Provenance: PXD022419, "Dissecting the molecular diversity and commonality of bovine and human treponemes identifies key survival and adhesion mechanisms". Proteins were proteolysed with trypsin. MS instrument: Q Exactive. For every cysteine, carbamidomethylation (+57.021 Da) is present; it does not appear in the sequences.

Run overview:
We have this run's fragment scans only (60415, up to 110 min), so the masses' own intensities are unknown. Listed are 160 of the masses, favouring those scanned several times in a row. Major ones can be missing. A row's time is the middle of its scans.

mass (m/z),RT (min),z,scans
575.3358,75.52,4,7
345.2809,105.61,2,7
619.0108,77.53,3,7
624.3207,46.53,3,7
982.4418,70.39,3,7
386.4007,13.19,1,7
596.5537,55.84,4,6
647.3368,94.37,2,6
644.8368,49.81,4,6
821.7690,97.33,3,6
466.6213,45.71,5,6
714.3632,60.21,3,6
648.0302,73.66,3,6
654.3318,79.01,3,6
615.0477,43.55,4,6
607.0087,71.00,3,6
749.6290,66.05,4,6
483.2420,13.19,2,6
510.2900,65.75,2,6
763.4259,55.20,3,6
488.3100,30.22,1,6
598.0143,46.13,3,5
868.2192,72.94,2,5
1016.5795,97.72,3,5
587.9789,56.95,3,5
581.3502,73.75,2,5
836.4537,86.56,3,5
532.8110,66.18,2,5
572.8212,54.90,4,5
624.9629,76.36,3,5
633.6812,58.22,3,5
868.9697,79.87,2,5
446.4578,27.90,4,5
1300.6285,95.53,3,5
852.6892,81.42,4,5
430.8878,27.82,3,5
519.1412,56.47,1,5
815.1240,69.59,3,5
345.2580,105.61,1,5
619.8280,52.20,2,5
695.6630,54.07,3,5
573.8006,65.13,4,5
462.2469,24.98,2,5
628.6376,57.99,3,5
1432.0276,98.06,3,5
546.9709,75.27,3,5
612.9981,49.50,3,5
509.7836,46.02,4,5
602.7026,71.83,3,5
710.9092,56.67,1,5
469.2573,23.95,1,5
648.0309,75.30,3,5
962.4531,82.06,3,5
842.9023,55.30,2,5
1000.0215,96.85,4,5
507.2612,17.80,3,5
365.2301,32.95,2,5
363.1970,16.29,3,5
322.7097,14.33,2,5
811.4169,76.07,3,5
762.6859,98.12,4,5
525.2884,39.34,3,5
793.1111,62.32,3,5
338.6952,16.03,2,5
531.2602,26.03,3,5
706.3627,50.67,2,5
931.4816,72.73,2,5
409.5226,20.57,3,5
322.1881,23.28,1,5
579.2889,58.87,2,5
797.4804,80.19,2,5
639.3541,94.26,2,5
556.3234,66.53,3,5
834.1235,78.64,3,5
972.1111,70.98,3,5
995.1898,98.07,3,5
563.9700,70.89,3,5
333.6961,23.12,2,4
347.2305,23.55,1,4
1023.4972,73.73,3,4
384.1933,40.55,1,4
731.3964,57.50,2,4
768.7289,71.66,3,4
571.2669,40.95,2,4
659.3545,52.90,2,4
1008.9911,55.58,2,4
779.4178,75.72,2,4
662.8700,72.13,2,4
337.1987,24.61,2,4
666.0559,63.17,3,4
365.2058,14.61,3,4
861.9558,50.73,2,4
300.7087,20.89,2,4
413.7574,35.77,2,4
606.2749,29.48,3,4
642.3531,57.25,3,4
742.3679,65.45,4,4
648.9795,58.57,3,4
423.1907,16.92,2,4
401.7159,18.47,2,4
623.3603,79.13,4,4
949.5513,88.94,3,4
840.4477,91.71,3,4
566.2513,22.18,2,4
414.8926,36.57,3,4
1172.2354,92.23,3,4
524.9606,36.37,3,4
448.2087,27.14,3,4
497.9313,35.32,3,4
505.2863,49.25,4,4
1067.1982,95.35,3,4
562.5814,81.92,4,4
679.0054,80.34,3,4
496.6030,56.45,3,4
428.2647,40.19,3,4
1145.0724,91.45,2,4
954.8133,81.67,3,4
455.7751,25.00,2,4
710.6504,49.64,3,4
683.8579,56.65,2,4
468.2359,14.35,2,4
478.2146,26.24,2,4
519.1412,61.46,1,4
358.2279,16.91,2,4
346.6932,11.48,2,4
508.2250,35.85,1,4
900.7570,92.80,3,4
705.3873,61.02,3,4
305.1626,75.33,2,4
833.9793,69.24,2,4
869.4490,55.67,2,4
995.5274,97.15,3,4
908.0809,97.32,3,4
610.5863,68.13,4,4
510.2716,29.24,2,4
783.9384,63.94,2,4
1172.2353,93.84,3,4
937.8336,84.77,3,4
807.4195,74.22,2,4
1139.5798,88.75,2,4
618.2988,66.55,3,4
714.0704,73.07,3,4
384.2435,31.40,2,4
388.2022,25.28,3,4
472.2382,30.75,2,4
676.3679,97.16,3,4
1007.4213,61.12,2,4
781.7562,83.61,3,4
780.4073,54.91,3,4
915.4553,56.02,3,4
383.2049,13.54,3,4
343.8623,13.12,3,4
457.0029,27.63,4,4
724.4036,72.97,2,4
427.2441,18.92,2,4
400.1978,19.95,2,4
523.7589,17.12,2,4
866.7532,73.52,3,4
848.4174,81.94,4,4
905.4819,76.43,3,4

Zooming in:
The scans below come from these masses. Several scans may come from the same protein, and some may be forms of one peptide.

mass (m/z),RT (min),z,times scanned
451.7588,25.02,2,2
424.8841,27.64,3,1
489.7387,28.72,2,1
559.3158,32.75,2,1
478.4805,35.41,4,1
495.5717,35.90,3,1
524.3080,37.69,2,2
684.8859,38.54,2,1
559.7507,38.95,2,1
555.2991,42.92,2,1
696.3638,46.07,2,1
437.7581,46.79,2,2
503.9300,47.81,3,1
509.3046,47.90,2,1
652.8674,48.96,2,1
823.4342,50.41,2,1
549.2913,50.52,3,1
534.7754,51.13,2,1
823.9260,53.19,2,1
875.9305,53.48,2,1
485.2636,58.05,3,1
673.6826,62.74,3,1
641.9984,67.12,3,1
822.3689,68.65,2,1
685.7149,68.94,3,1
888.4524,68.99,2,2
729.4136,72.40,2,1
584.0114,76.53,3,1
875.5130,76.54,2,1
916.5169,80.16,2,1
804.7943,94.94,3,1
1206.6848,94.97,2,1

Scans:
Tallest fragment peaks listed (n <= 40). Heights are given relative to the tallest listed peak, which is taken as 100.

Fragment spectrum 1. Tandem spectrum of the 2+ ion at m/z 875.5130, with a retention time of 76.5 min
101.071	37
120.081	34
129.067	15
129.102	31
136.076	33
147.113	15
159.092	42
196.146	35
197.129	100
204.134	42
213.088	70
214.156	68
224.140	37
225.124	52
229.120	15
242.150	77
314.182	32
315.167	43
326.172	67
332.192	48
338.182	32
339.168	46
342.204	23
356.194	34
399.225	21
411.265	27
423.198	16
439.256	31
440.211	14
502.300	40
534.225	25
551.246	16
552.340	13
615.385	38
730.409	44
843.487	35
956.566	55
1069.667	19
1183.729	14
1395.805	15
Hits:
- QLNPDLILLDIGIQGK: almost certain
Fragment annotation: 147.11 [y1], 204.13 [y2], 332.19 [y3], 502.30 [y5], 615.39 [y6], 730.41 [y7], 843.49 [y8], 956.57 [y9], 1069.67 [y10], 242.15 [b2], 356.19 [b3], 129.10 [y1-H2O], 314.18 [y3-H2O], 315.17 [y3-NH3], 224.14 [b2-H2O], 225.12 [b2-NH3], 338.18 [b3-H2O], 339.17 [b3-NH3], 551.25 [b5-NH3], 101.07 [a1], 214.16 [a2], 213.09 [PD internal], 229.12 [DL internal], 326.17 [PDL internal], 342.20 [DLI internal], 399.23 [LDIG internal], 439.26 [PDLI internal], 440.21 [LNPD internal], 552.34 [PDLIL internal]

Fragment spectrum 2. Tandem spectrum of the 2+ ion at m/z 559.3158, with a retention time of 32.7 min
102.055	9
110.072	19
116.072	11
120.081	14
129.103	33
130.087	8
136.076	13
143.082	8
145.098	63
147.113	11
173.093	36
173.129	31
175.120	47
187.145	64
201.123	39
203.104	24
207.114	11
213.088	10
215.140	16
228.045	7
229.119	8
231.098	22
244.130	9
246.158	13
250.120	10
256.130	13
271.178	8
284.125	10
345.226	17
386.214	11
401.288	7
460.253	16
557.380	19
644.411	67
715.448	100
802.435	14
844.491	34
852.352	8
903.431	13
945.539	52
Hits:
- TATEASGVIIR: almost certain
Fragment annotation: 175.12 [y1], 401.29 [y3], 557.38 [y5], 644.41 [y6], 715.45 [y7], 844.49 [y8], 945.54 [y9], 173.09 [b2], 271.18 [y2-NH3], 256.13 [b3-H2O], 145.10 [a2], 203.10 [TE-CO internal], 213.09 [TE-H2O internal], 231.10 [TE internal], 244.13 [SGV internal], 102.06 [E immonium]

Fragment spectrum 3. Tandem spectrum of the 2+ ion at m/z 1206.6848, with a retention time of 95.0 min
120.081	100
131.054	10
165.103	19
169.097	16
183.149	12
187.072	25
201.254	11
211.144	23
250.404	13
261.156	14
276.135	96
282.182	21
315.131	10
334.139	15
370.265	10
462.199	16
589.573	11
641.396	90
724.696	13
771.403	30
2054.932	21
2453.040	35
Hits:
- GEFQIPLFQDAVLLSIPALVNK: about even
Fragment annotation: 261.16 [y2], 641.40 [y6], 187.07 [b2], 334.14 [b3], 462.20 [b4], 169.10 [PA internal], 183.15 [IP-CO internal], 211.14 [IP internal], 276.14 [FQ internal], 282.18 [IPA internal], 315.13 [QDA internal], 120.08 [F immonium]

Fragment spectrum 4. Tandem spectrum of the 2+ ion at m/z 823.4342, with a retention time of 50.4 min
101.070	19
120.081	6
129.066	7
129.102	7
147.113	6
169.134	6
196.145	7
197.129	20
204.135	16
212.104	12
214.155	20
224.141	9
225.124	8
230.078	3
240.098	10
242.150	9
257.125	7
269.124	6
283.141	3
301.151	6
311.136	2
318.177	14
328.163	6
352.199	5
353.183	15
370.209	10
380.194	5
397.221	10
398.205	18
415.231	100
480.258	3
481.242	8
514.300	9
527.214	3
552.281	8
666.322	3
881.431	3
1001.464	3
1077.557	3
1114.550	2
Hits:
- QLQQADTFSLVPNGK: almost certain
Fragment annotation: 147.11 [y1], 204.14 [y2], 318.18 [y3], 415.23 [y4], 514.30 [y5], 1077.56 [y10], 242.15 [b2], 370.21 [b3], 129.10 [y1-H2O], 301.15 [y3-NH3], 397.22 [y4-H2O], 398.21 [y4-NH3], 224.14 [b2-H2O], 225.12 [b2-NH3], 352.20 [b3-H2O], 353.18 [b3-NH3], 480.26 [b4-H2O], 481.24 [b4-NH3], 552.28 [b5-NH3], 666.32 [b6-H2O], 1001.46 [b9-H2O], 1114.55 [b10-H2O], 101.07 [a1], 214.16 [a2], 169.13 [VP-CO internal], 197.13 [VP internal], 212.10 [PN internal], 257.13 [QQ internal], 269.12 [PNG internal], 328.16 [QQA internal], 120.08 [F immonium]

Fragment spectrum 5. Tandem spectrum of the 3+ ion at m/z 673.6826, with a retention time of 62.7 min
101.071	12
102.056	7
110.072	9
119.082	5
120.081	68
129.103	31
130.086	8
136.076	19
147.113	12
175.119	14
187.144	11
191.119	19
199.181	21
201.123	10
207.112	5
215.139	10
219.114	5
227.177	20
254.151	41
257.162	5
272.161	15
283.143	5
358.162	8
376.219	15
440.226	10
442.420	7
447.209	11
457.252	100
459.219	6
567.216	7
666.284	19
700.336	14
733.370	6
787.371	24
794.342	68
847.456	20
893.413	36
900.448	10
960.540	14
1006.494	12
Hits:
- N[+0.9840]GHADAVQVLLLSGADPNAR: highly likely
Fragment annotation: 175.12 [y1], 457.25 [y4], 700.34 [y7], 787.37 [y8], 900.45 [y9], 567.22 [b6], 666.28 [b7], 794.34 [b8], 893.41 [b9], 447.21 [b9 2+], 1006.49 [b10], 440.23 [y4-NH3], 199.18 [LL-CO internal], 201.12 [LS internal], 227.18 [LL internal], 283.14 [PNA internal], 101.07 [Q immonium], 110.07 [H immonium]

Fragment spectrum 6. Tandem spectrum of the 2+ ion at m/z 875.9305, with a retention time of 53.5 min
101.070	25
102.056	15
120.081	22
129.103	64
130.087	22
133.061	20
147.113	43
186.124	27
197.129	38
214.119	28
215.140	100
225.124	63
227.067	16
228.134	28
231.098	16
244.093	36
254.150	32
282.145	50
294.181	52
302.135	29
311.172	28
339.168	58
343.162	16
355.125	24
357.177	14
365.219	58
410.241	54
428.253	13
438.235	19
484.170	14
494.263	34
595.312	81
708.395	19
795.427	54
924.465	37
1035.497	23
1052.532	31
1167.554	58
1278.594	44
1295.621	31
Hits:
- ELGGVQDQESITEAFK: almost certain
Fragment annotation: 147.11 [y1], 294.18 [y2], 365.22 [y3], 494.26 [y4], 595.31 [y5], 708.40 [y6], 795.43 [y7], 924.47 [y8], 1052.53 [y9], 1167.55 [y10], 1295.62 [y11], 357.18 [b4], 129.10 [y1-H2O], 130.09 [y1-NH3], 1035.50 [y9-NH3], 1278.59 [y11-NH3], 225.12 [b2-H2O], 282.15 [b3-H2O], 339.17 [b4-H2O], 438.24 [b5-H2O], 102.06 [a1], 215.14 [a2], 214.12 [GGV internal], 228.13 [VQ internal], 231.10 [TE internal], 244.09 [QD internal], 302.14 [TEA internal], 343.16 [VQD internal], 101.07 [Q immonium], 120.08 [F immonium]

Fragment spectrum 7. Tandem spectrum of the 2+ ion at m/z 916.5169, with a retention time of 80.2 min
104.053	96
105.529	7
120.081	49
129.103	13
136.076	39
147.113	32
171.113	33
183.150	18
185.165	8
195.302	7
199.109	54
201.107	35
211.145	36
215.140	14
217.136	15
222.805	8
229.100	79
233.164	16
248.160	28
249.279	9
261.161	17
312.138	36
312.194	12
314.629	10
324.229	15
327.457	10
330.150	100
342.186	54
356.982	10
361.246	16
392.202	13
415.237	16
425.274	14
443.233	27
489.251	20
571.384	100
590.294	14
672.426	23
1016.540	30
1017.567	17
Hits:
- TPMIFLLSAADTPLLTK: almost certain
Fragment annotation: 147.11 [y1], 248.16 [y2], 361.25 [y3], 571.38 [y5], 672.43 [y6], 199.11 [b2], 330.15 [b3], 443.23 [b4], 129.10 [y1-H2O], 312.14 [b3-H2O], 171.11 [a2], 415.24 [a4], 183.15 [PL-CO internal], 201.11 [PM-CO internal], 211.15 [PL internal], 215.14 [LT internal], 229.10 [PM internal], 233.16 [IF-CO internal], 261.16 [IF internal], 312.19 [TPL internal], 324.23 [PLL internal], 342.19 [PMI internal], 392.20 [MIF internal], 425.27 [TPLL internal], 489.25 [PMIF internal], 104.05 [M immonium], 120.08 [F immonium]

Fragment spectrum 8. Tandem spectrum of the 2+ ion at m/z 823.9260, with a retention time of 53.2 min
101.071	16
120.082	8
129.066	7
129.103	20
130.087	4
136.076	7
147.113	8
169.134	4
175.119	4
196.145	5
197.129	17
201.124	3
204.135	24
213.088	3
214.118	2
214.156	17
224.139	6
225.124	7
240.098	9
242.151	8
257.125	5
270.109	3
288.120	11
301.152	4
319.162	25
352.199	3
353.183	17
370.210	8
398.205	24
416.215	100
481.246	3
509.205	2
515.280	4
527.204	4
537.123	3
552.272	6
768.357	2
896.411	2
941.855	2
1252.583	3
Against scan 4, this peptide measures about 0.98 Da heavier. Recurring here: scan 4's b2, b3, y1 and y2. Shifted by that mass: that scan's y3 to 319.16, y4 to 416.22, y5 to 515.28.
Hits:
- QLQQADTFSLVPN[+0.9840]GK: almost certain
Fragment annotation: 147.11 [y1], 204.14 [y2], 319.16 [y3], 416.22 [y4], 515.28 [y5], 242.15 [b2], 370.21 [b3], 129.10 [y1-H2O], 130.09 [y1-NH3], 301.15 [y3-H2O], 398.21 [y4-H2O], 224.14 [b2-H2O], 225.12 [b2-NH3], 352.20 [b3-H2O], 353.18 [b3-NH3], 481.25 [b4-NH3], 768.36 [b7-NH3], 101.07 [a1], 214.16 [a2], 169.13 [VP-CO internal], 197.13 [VP internal], 201.12 [SL internal], 213.09 [PN[+0.9840] internal], 257.13 [QQ internal], 270.11 [PN[+0.9840]G internal], 288.12 [ADT internal], 120.08 [F immonium]

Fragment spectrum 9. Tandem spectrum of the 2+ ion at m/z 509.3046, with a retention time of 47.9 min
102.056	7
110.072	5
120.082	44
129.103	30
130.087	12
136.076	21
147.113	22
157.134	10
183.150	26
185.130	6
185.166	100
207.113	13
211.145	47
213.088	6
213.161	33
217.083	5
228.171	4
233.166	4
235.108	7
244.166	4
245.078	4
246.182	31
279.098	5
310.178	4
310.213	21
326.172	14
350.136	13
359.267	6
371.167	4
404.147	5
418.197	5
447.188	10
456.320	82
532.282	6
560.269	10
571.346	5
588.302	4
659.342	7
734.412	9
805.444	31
Hits:
- VLAYDPLVK: almost certain
Fragment annotation: 147.11 [y1], 246.18 [y2], 359.27 [y3], 456.32 [y4], 571.35 [y5], 734.41 [y6], 805.44 [y7], 213.16 [b2], 659.34 [b6], 129.10 [y1-H2O], 130.09 [y1-NH3], 228.17 [y2-H2O], 185.17 [a2], 157.13 [LA-CO internal], 183.15 [PL-CO internal], 185.13 [LA internal], 207.11 [AY-CO internal], 211.15 [PL internal], 213.09 [DP internal], 235.11 [AY internal], 279.10 [YD internal], 310.21 [PLV internal], 326.17 [DPL internal], 350.14 [AYD internal], 447.19 [AYDP internal], 136.08 [Y immonium]

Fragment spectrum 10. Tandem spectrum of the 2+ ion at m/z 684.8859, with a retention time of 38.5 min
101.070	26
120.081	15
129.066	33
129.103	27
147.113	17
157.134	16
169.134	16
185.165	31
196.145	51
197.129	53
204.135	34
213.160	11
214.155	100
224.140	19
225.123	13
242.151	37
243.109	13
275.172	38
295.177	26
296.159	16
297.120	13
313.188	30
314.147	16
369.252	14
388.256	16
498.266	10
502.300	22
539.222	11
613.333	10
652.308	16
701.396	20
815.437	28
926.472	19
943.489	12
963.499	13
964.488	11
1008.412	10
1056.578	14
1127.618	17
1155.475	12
Hits:
- QIALQNAQNLAGK: almost certain
Fragment annotation: 147.11 [y1], 204.14 [y2], 275.17 [y3], 388.26 [y4], 502.30 [y5], 701.40 [y7], 815.44 [y8], 943.49 [y9], 1056.58 [y10], 1127.62 [y11], 242.15 [b2], 313.19 [b3], 129.10 [y1-H2O], 613.33 [y6-NH3], 926.47 [y9-NH3], 224.14 [b2-H2O], 225.12 [b2-NH3], 295.18 [b3-H2O], 296.16 [b3-NH3], 963.50 [b9-H2O], 964.49 [b9-NH3], 101.07 [a1], 214.16 [a2], 129.07 [AG internal], 243.11 [QN internal], 314.15 [QNA internal]

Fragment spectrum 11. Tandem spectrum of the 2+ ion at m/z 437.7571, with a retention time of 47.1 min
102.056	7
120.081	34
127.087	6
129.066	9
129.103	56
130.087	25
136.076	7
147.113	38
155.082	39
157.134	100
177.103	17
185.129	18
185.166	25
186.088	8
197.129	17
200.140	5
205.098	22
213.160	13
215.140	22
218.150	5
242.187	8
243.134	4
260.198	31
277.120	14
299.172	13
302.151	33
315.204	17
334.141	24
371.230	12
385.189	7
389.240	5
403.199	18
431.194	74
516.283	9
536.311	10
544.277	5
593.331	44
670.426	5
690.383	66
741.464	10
Hits:
- AIPGFEIK: almost certain
Fragment annotation: 147.11 [y1], 260.20 [y2], 389.24 [y3], 536.31 [y4], 593.33 [y5], 690.38 [y6], 185.13 [b2], 129.10 [y1-H2O], 130.09 [y1-NH3], 242.19 [y2-H2O], 371.23 [y3-H2O], 157.13 [a2], 127.09 [PG-CO internal], 155.08 [PG internal], 177.10 [GF-CO internal], 205.10 [GF internal], 215.14 [EI-CO internal], 243.13 [EI internal], 277.12 [FE internal], 302.15 [PGF internal], 334.14 [GFE internal], 431.19 [PGFE internal], 544.28 [PGFEI internal], 102.06 [E immonium], 120.08 [F immonium]

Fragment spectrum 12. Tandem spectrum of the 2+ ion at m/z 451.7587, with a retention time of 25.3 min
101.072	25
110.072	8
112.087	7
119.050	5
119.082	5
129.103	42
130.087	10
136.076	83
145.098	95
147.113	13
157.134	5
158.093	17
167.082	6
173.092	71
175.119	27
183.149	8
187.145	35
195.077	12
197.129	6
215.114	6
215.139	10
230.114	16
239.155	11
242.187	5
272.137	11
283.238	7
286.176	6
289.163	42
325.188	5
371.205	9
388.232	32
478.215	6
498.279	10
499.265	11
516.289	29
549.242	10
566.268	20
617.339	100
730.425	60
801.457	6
Hits:
- TALTQVGGR: almost certain
Fragment annotation: 175.12 [y1], 289.16 [y3], 388.23 [y4], 516.29 [y5], 617.34 [y6], 730.43 [y7], 801.46 [y8], 173.09 [b2], 286.18 [b3], 158.09 [y1-NH3], 215.11 [y2-NH3], 272.14 [y3-NH3], 371.21 [y4-NH3], 499.27 [y5-NH3], 145.10 [a2], 187.15 [LT-CO internal], 197.13 [LT-H2O internal], 215.14 [LT internal], 230.11 [TQ internal], 101.07 [Q immonium], 112.09 [R-NH3 immonium]

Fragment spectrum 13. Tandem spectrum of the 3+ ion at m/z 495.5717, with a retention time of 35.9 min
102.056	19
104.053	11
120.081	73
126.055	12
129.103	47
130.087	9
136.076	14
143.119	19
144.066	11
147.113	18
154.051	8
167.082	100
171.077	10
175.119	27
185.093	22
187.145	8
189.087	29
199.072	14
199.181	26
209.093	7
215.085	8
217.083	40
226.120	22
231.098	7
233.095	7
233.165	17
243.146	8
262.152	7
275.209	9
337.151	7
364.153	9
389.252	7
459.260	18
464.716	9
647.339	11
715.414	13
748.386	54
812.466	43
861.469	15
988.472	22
Hits:
- EMSEFLTEENKK: almost certain
Fragment annotation: 147.11 [y1], 275.21 [y2], 389.25 [y3], 647.34 [y5], 748.39 [y6], 861.47 [y7], 129.10 [y1-H2O], 130.09 [y1-NH3], 102.06 [a1], 233.10 [a2], 364.15 [SEF internal], 104.05 [M immonium], 120.08 [F immonium]

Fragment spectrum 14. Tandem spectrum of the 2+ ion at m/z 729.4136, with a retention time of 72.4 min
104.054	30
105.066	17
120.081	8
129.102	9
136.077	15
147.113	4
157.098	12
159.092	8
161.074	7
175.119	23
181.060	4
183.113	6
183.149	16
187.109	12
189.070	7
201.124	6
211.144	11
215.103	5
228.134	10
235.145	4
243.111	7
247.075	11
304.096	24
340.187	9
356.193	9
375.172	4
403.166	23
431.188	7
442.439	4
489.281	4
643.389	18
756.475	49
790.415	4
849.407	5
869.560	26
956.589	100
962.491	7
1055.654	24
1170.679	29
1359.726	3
Hits:
- VGMDVSIINQLIR: almost certain
Fragment annotation: 175.12 [y1], 643.39 [y5], 756.48 [y6], 869.56 [y7], 956.59 [y8], 1055.65 [y9], 1170.68 [y10], 157.10 [b2], 403.17 [b4], 129.10 [a2], 375.17 [a4], 161.07 [GM-CO internal], 183.11 [SI-H2O internal], 187.11 [VS internal], 189.07 [GM internal], 201.12 [SI internal], 215.10 [DV internal], 228.13 [IN internal], 243.11 [NQ internal], 247.08 [MD internal], 304.10 [GMD internal], 356.19 [INQ internal], 104.05 [M immonium]

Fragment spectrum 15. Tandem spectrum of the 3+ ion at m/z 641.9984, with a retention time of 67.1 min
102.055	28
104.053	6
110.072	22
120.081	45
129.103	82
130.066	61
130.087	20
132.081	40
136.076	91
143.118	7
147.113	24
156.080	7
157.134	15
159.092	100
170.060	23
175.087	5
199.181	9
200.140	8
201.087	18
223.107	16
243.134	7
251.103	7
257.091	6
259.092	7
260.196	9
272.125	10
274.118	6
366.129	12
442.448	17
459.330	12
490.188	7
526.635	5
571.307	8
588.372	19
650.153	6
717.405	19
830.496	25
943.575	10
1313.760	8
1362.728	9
Hits:
- WSSYDAAEALLEEAKLK: almost certain
Fragment annotation: 147.11 [y1], 260.20 [y2], 459.33 [y4], 588.37 [y5], 717.41 [y6], 830.50 [y7], 943.58 [y8], 274.12 [b2], 129.10 [y1-H2O], 130.09 [y1-NH3], 200.14 [AK internal], 201.09 [AE internal], 223.11 [SY-CO internal], 243.13 [LE internal], 251.10 [SY internal], 259.09 [EE internal], 272.13 [AAE internal], 366.13 [SYD internal], 102.06 [E immonium], 136.08 [Y immonium], 159.09 [W immonium]

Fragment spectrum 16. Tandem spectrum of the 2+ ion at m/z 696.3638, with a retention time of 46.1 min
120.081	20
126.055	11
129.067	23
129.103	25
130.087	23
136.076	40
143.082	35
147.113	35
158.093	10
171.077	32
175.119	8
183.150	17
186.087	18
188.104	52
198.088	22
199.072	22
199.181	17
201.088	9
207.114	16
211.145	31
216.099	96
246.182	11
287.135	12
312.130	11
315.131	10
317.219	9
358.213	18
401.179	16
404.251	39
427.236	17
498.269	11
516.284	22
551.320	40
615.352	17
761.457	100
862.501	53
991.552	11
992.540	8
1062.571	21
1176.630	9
Hits:
- NTNAETPLFSAVK: almost certain
Fragment annotation: 147.11 [y1], 246.18 [y2], 317.22 [y3], 404.25 [y4], 551.32 [y5], 761.46 [y7], 862.50 [y8], 991.55 [y9], 1176.63 [y11], 216.10 [b2], 401.18 [b4], 129.10 [y1-H2O], 130.09 [y1-NH3], 198.09 [b2-H2O], 199.07 [b2-NH3], 312.13 [b3-H2O], 188.10 [a2], 158.09 [NA-CO internal], 183.15 [PL-CO internal], 186.09 [NA internal], 201.09 [AE internal], 211.15 [PL internal], 287.14 [TNA internal], 315.13 [NAE internal], 358.21 [PLF internal], 516.28 [PLFSA internal], 615.35 [PLFSAV internal], 120.08 [F immonium]

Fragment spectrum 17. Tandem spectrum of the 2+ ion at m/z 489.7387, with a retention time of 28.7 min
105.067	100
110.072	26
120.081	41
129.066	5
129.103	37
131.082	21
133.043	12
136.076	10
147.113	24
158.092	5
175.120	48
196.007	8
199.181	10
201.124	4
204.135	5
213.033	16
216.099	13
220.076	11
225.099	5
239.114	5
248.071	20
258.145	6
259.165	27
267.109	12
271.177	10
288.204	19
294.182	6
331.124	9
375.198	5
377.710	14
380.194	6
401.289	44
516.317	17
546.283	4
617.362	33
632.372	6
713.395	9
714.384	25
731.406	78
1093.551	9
Hits:
- SCNTDILR: almost certain
Fragment annotation: 175.12 [y1], 288.20 [y2], 401.29 [y3], 516.32 [y4], 617.36 [y5], 731.41 [y6], 248.07 [b2], 158.09 [y1-NH3], 271.18 [y2-NH3], 713.40 [y6-H2O], 714.38 [y6-NH3], 220.08 [a2], 216.10 [NT internal], 331.12 [NTD internal], 133.04 [C(cam) immonium]

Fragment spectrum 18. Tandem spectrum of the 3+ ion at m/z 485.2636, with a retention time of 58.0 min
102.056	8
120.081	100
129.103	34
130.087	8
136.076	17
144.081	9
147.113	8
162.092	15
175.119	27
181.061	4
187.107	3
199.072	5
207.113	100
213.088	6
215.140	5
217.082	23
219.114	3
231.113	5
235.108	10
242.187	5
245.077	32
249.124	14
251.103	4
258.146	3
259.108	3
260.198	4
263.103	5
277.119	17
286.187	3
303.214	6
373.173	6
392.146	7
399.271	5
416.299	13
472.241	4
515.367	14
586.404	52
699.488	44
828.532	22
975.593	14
Hits:
- SFDEFEIAVLKR: almost certain
Fragment annotation: 175.12 [y1], 303.21 [y2], 416.30 [y3], 515.37 [y4], 586.40 [y5], 699.49 [y6], 828.53 [y7], 975.59 [y8], 235.11 [b2], 286.19 [y2-NH3], 399.27 [y3-NH3], 207.11 [a2], 217.08 [DE-CO internal], 242.19 [LK internal], 245.08 [DE internal], 249.12 [EF-CO internal], 259.11 [EF-H2O internal], 263.10 [FD internal], 277.12 [EF internal], 392.15 [FDE internal], 102.06 [E immonium], 120.08 [F immonium]

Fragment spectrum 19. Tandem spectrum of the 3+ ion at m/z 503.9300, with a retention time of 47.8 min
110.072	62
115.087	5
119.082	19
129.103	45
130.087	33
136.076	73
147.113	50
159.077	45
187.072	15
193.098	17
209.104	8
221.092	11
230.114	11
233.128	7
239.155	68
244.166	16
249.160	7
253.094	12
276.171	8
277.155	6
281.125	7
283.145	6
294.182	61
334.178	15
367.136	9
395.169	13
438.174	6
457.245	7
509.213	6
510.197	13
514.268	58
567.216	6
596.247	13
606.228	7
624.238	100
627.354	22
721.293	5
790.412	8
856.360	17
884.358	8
Hits:
- DASSNTPLHIVMPK: highly likely
Fragment annotation: 147.11 [y1], 244.17 [y2], 294.18 [y5 2+], 187.07 [b2], 129.10 [y1-H2O], 130.09 [y1-NH3], 457.25 [y4-NH3], 159.08 [a2], 110.07 [H immonium]
Likely interfering peptide: DAAHDGGPYIGYFK [z=3] - 395.17 [b4], 510.20 [b5], 514.27 [y4], 567.22 [b6], 624.24 [b7], 627.35 [y5], 721.29 [b8], 790.41 [y6], 884.36 [b9]

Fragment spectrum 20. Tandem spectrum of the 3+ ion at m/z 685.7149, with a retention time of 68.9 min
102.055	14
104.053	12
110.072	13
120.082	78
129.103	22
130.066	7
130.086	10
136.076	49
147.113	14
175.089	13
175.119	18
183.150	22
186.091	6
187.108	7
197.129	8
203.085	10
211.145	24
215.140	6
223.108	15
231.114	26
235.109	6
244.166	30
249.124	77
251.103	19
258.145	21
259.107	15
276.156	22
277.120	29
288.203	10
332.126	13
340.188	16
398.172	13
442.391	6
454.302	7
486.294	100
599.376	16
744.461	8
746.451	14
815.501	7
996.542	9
Hits:
- TAFHEAVNLGSLAIITEIR: about even
Fragment annotation: 175.12 [y1], 288.20 [y2], 744.46 [y6], 815.50 [y7], 102.06 [E immonium], 110.07 [H immonium], 120.08 [F immonium]

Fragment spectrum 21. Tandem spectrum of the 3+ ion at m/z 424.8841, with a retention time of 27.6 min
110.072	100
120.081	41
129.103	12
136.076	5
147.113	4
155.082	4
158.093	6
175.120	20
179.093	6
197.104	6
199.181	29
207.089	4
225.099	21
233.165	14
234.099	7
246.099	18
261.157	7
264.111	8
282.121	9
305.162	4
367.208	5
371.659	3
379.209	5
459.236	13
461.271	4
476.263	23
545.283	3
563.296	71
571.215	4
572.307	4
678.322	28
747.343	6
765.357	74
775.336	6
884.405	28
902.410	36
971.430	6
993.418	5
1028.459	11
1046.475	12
Hits:
- IIGSHSDSPGFR: almost certain
Fragment annotation: 175.12 [y1], 379.21 [y3], 476.26 [y4], 563.30 [y5], 678.32 [y6], 765.36 [y7], 902.41 [y8], 1046.48 [y10], 158.09 [y1-NH3], 305.16 [y2-NH3], 459.24 [y4-NH3], 545.28 [y5-H2O], 747.34 [y7-H2O], 884.41 [y8-H2O], 971.43 [y9-H2O], 1028.46 [y10-H2O], 199.18 [a2], 155.08 [PG internal], 197.10 [SH-CO internal], 207.09 [SH-H2O internal], 225.10 [SH internal], 264.11 [GSH-H2O internal], 282.12 [GSH internal], 110.07 [H immonium], 120.08 [F immonium]

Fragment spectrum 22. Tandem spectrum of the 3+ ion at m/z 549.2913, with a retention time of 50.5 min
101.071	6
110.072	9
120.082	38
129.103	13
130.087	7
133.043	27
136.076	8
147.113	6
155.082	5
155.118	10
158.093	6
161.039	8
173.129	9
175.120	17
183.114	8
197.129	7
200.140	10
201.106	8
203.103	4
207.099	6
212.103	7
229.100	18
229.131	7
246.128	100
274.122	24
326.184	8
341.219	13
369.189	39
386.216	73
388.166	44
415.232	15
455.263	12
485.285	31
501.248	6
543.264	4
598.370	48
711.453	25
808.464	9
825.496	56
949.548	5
Hits:
- QLQQADTFSLVPNGK: about even
Fragment annotation: 147.11 [y1], 415.23 [y4], 129.10 [y1-H2O], 130.09 [y1-NH3], 101.07 [a1], 120.08 [F immonium]
Likely interfering peptide: CLNLLVPGGR [z=2] - 175.12 [y1], 274.12 [b2], 386.22 [y4], 388.17 [b3], 485.29 [y5], 501.25 [b4], 598.37 [y6], 711.45 [y7], 825.50 [y8]

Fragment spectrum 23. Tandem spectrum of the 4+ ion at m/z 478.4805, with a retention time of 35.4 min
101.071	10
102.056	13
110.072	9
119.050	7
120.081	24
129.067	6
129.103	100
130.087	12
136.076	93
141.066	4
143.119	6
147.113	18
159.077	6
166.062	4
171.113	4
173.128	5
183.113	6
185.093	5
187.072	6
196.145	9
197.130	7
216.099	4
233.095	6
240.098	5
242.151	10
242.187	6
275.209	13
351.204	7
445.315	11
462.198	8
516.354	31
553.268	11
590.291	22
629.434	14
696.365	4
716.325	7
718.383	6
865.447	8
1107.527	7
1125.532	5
Hits:
- LNNEDSIEMFKGDRDK: highly likely
Fragment annotation: 147.11 [y1], 590.29 [y5], 718.38 [y6], 865.45 [y7], 1125.53 [y9], 129.10 [y1-H2O], 130.09 [y1-NH3], 1107.53 [y9-H2O], 102.06 [E immonium], 120.08 [F immonium]

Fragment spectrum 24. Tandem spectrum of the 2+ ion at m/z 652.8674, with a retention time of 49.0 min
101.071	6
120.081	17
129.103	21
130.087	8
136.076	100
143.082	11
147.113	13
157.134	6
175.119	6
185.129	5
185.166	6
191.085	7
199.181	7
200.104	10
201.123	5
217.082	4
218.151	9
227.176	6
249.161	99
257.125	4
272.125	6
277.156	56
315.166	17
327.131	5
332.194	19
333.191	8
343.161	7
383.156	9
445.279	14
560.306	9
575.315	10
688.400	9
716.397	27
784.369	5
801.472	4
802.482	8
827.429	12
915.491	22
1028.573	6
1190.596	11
Hits:
- YLIAQGVDLNAK: almost certain
Fragment annotation: 147.11 [y1], 218.15 [y2], 332.19 [y3], 445.28 [y4], 560.31 [y5], 716.40 [y7], 915.49 [y9], 1028.57 [y10], 277.16 [b2], 129.10 [y1-H2O], 130.09 [y1-NH3], 201.12 [y2-NH3], 315.17 [y3-NH3], 827.43 [y8-NH3], 249.16 [a2], 157.13 [IA-CO internal], 185.13 [IA internal], 199.18 [LI-CO internal], 200.10 [AQ internal], 227.18 [LI internal], 257.13 [AQG internal], 272.13 [GVD internal], 343.16 [DLN internal], 101.07 [Q immonium], 136.08 [Y immonium]

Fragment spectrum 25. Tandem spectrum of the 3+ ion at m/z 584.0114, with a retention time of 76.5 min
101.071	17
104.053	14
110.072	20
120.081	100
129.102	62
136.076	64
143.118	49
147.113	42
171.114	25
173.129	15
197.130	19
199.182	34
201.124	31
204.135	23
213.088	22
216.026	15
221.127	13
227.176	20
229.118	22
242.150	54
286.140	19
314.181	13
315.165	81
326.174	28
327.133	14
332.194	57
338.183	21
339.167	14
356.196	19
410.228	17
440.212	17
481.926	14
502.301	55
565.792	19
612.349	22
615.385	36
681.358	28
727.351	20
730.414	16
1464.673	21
The same neutral mass as scan 1, at another charge and at about the same time. Recurring here: that scan's b2, b3, y1, y2, y3, y5, y6 and y7.
Hits:
- QLNPDLILLDIGIQGK: almost certain
Fragment annotation: 147.11 [y1], 204.14 [y2], 332.19 [y3], 502.30 [y5], 615.39 [y6], 730.41 [y7], 242.15 [b2], 356.20 [b3], 681.36 [b6], 129.10 [y1-H2O], 314.18 [y3-H2O], 315.17 [y3-NH3], 338.18 [b3-H2O], 339.17 [b3-NH3], 101.07 [a1], 286.14 [DIG internal], 326.17 [PDL internal], 327.13 [NPD internal], 440.21 [LNPD internal]

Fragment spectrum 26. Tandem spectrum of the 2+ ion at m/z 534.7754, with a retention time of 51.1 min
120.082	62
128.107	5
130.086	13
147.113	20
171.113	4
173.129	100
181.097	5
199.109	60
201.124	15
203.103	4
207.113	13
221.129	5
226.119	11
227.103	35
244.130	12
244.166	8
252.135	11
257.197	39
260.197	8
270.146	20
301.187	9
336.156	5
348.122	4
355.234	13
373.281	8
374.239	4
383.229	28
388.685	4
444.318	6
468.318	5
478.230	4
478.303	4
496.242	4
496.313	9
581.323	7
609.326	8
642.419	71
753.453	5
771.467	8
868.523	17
Hits:
- LSFTMDKNL: highly likely
Fragment annotation: 374.24 [y3], 478.23 [y8 2+], 201.12 [b2], 173.13 [a2], 336.16 [SFT internal], 348.12 [TMD internal], 120.08 [F immonium]

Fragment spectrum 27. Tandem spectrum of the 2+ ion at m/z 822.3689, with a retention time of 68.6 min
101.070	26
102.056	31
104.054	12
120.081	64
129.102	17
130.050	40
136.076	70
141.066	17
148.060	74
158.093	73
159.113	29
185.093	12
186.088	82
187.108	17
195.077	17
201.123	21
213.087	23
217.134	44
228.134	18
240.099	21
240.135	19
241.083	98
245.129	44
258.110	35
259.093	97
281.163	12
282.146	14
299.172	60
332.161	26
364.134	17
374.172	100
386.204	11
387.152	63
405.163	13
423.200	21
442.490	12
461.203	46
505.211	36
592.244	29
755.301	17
Hits:
- NAISPFEMYSVQEE: more likely than not
Fragment annotation: 148.06 [y1], 405.16 [y3], 186.09 [b2], 299.17 [b3], 386.20 [b4], 130.05 [y1-H2O], 259.09 [y2-H2O], 387.15 [y3-H2O], 281.16 [b3-H2O], 282.15 [b3-NH3], 158.09 [a2], 159.11 [SV-CO internal], 185.09 [SP internal], 187.11 [SV internal], 201.12 [IS internal], 217.13 [PF-CO internal], 228.13 [VQ internal], 240.10 [QE-H2O internal], 245.13 [PF internal], 258.11 [QE internal], 332.16 [SPF internal], 374.17 [PFE internal], 461.20 [SPFE internal], 505.21 [PFEM internal], 101.07 [Q immonium], 102.06 [E immonium], 104.05 [M immonium], 120.08 [F immonium], 136.08 [Y immonium]

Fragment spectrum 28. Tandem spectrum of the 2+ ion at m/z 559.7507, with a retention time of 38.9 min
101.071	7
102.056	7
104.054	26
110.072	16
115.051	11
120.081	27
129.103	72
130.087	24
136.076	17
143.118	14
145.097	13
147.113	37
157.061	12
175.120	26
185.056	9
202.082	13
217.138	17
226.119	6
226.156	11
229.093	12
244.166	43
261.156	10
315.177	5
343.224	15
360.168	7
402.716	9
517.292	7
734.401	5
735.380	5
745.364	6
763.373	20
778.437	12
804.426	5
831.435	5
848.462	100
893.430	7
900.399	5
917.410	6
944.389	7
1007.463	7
Hits: unidentified

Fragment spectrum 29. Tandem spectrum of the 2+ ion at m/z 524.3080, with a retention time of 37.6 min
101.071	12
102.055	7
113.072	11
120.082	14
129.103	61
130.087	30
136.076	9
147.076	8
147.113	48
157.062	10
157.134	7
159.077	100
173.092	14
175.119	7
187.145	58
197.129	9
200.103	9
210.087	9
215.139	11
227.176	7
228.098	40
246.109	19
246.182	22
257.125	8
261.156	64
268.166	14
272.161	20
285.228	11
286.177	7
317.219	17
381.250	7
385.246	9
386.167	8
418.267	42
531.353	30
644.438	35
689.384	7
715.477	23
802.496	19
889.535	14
Hits:
- TGSSALLTAVK: almost certain
Fragment annotation: 147.11 [y1], 246.18 [y2], 317.22 [y3], 418.27 [y4], 531.35 [y5], 644.44 [y6], 715.48 [y7], 802.50 [y8], 889.54 [y9], 159.08 [b2], 246.11 [b3], 129.10 [y1-H2O], 130.09 [y1-NH3], 228.10 [b3-H2O], 386.17 [b5-H2O], 173.09 [TA internal], 187.15 [LT-CO internal], 197.13 [LT-H2O internal], 215.14 [LT internal], 227.18 [LL internal], 268.17 [LTA-H2O internal], 272.16 [SAL internal], 286.18 [LTA internal], 385.25 [SALL internal]

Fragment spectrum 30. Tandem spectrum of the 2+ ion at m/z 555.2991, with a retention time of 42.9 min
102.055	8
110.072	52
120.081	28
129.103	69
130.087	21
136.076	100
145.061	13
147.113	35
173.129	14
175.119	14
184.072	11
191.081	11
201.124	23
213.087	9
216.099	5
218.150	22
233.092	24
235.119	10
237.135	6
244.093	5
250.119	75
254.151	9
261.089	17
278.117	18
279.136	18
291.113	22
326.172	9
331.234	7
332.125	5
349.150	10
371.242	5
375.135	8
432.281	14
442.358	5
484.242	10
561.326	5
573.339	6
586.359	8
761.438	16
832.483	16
Hits:
- NYASLETLAK: almost certain
Fragment annotation: 147.11 [y1], 218.15 [y2], 331.23 [y3], 432.28 [y4], 561.33 [y5], 761.44 [y7], 832.48 [y8], 278.12 [b2], 349.15 [b3], 129.10 [y1-H2O], 130.09 [y1-NH3], 201.12 [y2-NH3], 261.09 [b2-NH3], 332.13 [b3-NH3], 250.12 [a2], 102.06 [E immonium], 136.08 [Y immonium]

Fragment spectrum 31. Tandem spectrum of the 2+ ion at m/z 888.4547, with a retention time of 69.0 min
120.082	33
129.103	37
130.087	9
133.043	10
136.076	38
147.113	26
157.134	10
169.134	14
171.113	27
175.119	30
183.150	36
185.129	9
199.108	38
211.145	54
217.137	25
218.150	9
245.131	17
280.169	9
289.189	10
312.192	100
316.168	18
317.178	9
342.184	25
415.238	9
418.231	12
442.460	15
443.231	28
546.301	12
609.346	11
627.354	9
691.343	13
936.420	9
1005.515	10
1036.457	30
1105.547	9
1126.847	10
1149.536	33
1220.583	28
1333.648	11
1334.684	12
Hits:
- TPLMLAITEDCLEAAK: almost certain
Fragment annotation: 147.11 [y1], 218.15 [y2], 289.19 [y3], 418.23 [y4], 691.34 [y6], 1036.46 [y9], 1149.54 [y10], 1220.58 [y11], 1333.65 [y12], 199.11 [b2], 312.19 [b3], 443.23 [b4], 627.35 [b6], 129.10 [y1-H2O], 130.09 [y1-NH3], 609.35 [b6-H2O], 171.11 [a2], 415.24 [a4], 157.13 [LA-CO internal], 183.15 [PL-CO internal], 185.13 [LA internal], 211.15 [PL internal], 217.14 [LM-CO internal], 245.13 [LM internal], 316.17 [MLA internal], 342.18 [PLM internal], 133.04 [C(cam) immonium]

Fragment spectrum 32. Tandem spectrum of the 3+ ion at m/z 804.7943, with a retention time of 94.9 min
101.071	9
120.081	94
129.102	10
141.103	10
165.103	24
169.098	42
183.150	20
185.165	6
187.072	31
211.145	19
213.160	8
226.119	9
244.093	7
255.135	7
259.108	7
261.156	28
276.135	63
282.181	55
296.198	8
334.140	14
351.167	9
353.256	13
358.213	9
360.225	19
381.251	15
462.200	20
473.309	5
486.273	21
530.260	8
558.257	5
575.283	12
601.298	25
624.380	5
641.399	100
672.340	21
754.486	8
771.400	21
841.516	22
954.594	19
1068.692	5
Hits:
- GEFQIPLFQDAVLLSIPALVNK: almost certain
Fragment annotation: 261.16 [y2], 360.23 [y3], 473.31 [y4], 641.40 [y6], 754.49 [y7], 841.52 [y8], 954.59 [y9], 187.07 [b2], 334.14 [b3], 462.20 [b4], 575.28 [b5], 672.34 [b6], 129.10 [y1-H2O], 558.26 [b5-NH3], 141.10 [PA-CO internal], 169.10 [PA internal], 183.15 [IP-CO internal], 185.17 [VL-CO internal], 211.15 [IP internal], 213.16 [VL internal], 244.09 [QD internal], 276.14 [FQ internal], 282.18 [IPA internal], 358.21 [PLF internal], 381.25 [PALV internal], 486.27 [FQIP internal], 601.30 [PLFQD internal], 101.07 [Q immonium], 120.08 [F immonium]

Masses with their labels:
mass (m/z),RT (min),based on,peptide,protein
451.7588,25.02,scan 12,TALTQVGGR,Ankyrin repeat protein (A0A0B7GX74)
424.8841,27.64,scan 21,IIGSHSDSPGFR,apeB
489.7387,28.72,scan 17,SCNTDILR,Ankyrin repeat protein (A0A0B7GX74)
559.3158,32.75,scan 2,TATEASGVIIR,Response regulator (A0A0B7GU24)
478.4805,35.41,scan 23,LNNEDSIEMFKGDRDK,Uncharacterized protein (A0A0B7GWT7)
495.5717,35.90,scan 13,EMSEFLTEENKK,Dipeptidase (A0A0B7H1H7)
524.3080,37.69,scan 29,TGSSALLTAVK,Ankyrin repeat protein (A0A0B7GX74)
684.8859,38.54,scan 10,QIALQNAQNLAGK,Ankyrin repeat protein (A0A0B7GX74)
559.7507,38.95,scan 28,unknown,-
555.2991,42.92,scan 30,NYASLETLAK,Response regulator (A0A0B7GU24)
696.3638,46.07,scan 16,NTNAETPLFSAVK,Ankyrin repeat protein (A0A0B7GX74)
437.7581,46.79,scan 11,AIPGFEIK,Uncharacterized protein (A0A0B7GWT7)
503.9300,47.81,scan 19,DASSNTPLHIVMPK,Ankyrin repeat protein (A0A0B7GX74)
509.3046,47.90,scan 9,VLAYDPLVK,Dipeptidase (A0A0B7H1H7)
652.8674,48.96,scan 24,YLIAQGVDLNAK,Ankyrin repeat protein (A0A0B7GX74)
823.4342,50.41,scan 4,QLQQADTFSLVPNGK,apeB
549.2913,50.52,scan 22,QLQQADTFSLVPNGK (uncertain),"apeB, if the peptide is right"
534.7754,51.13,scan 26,LSFTMDKNL,Dipeptidase (A0A0B7H1H7)
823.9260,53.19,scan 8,QLQQADTFSLVPN[+0.9840]GK,apeB
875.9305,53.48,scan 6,ELGGVQDQESITEAFK,apeB
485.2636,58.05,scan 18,SFDEFEIAVLKR,Ankyrin repeat protein (A0A0B7GX74)
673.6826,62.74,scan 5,N[+0.9840]GHADAVQVLLLSGADPNAR,Ankyrin repeat protein (A0A0B7GX74)
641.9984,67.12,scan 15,WSSYDAAEALLEEAKLK,Ankyrin repeat protein (A0A0B7GX74)
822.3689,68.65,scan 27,NAISPFEMYSVQEE (uncertain),"Uncharacterized protein (A0A0B7GWT7), if the peptide is right"
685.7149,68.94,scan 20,TAFHEAVNLGSLAIITEIR (uncertain),"Ankyrin repeat protein (A0A0B7GX74), if the peptide is right"
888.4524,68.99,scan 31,TPLMLAITEDCLEAAK,Ankyrin repeat protein (A0A0B7GX74)
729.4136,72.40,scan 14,VGMDVSIINQLIR,Ankyrin repeat protein (A0A0B7GX74)
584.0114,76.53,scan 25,QLNPDLILLDIGIQGK,Response regulator (A0A0B7GU24)
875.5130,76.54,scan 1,QLNPDLILLDIGIQGK,Response regulator (A0A0B7GU24)
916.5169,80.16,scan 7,TPMIFLLSAADTPLLTK,Response regulator (A0A0B7GU24)
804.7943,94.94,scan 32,GEFQIPLFQDAVLLSIPALVNK,Uncharacterized protein (A0A0B7GWT7)
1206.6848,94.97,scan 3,GEFQIPLFQDAVLLSIPALVNK (uncertain),"Uncharacterized protein (A0A0B7GWT7), if the peptide is right"

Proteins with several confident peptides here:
- Scans 1, 2, 7, 25 and 30: 4 peptides of Response regulator (FUT82_13040, A0A0B7GU24, Treponema phagedenis). These scans cover residues 51-66, 82-98, 147-156 and 216-226 of its 235 residues.
- Scans 4, 6, 8 and 21: 3 peptides of M18 family aminopeptidase (apeB, A0A0B7GVI8, Treponema phagedenis). These scans cover residues 35-49, 75-86 and 407-422 of its 426 residues. Scan 22 may belong here too.
- Scans 5, 10, 12, 14, 15, 16, 17, 18, 19, 24, 29 and 31: 12 peptides of Ankyrin repeat protein (TPHV1_60111, A0A0B7GX74, Treponema phagedenis). These scans cover residues 132-147, 259-270, 297-308, 322-355, 389-401, 488-495, 550-558, 605-617, 655-684 and 845-855 of its 963 residues. Scan 20 may belong here too.
- Scans 9, 13 and 26: 3 peptides of Dipeptidase (FUT82_00965, A0A0B7H1H7, Treponema phagedenis). These scans cover residues 117-125, 438-449 and 475-483 of its 483 residues.
- Scans 11, 23 and 32: 3 peptides of Uncharacterized protein (FUT82_04225, A0A0B7GWT7, Treponema phagedenis). These scans cover residues 51-74 and 97-118 of its 134 residues. Scans 3 and 27 may belong here too.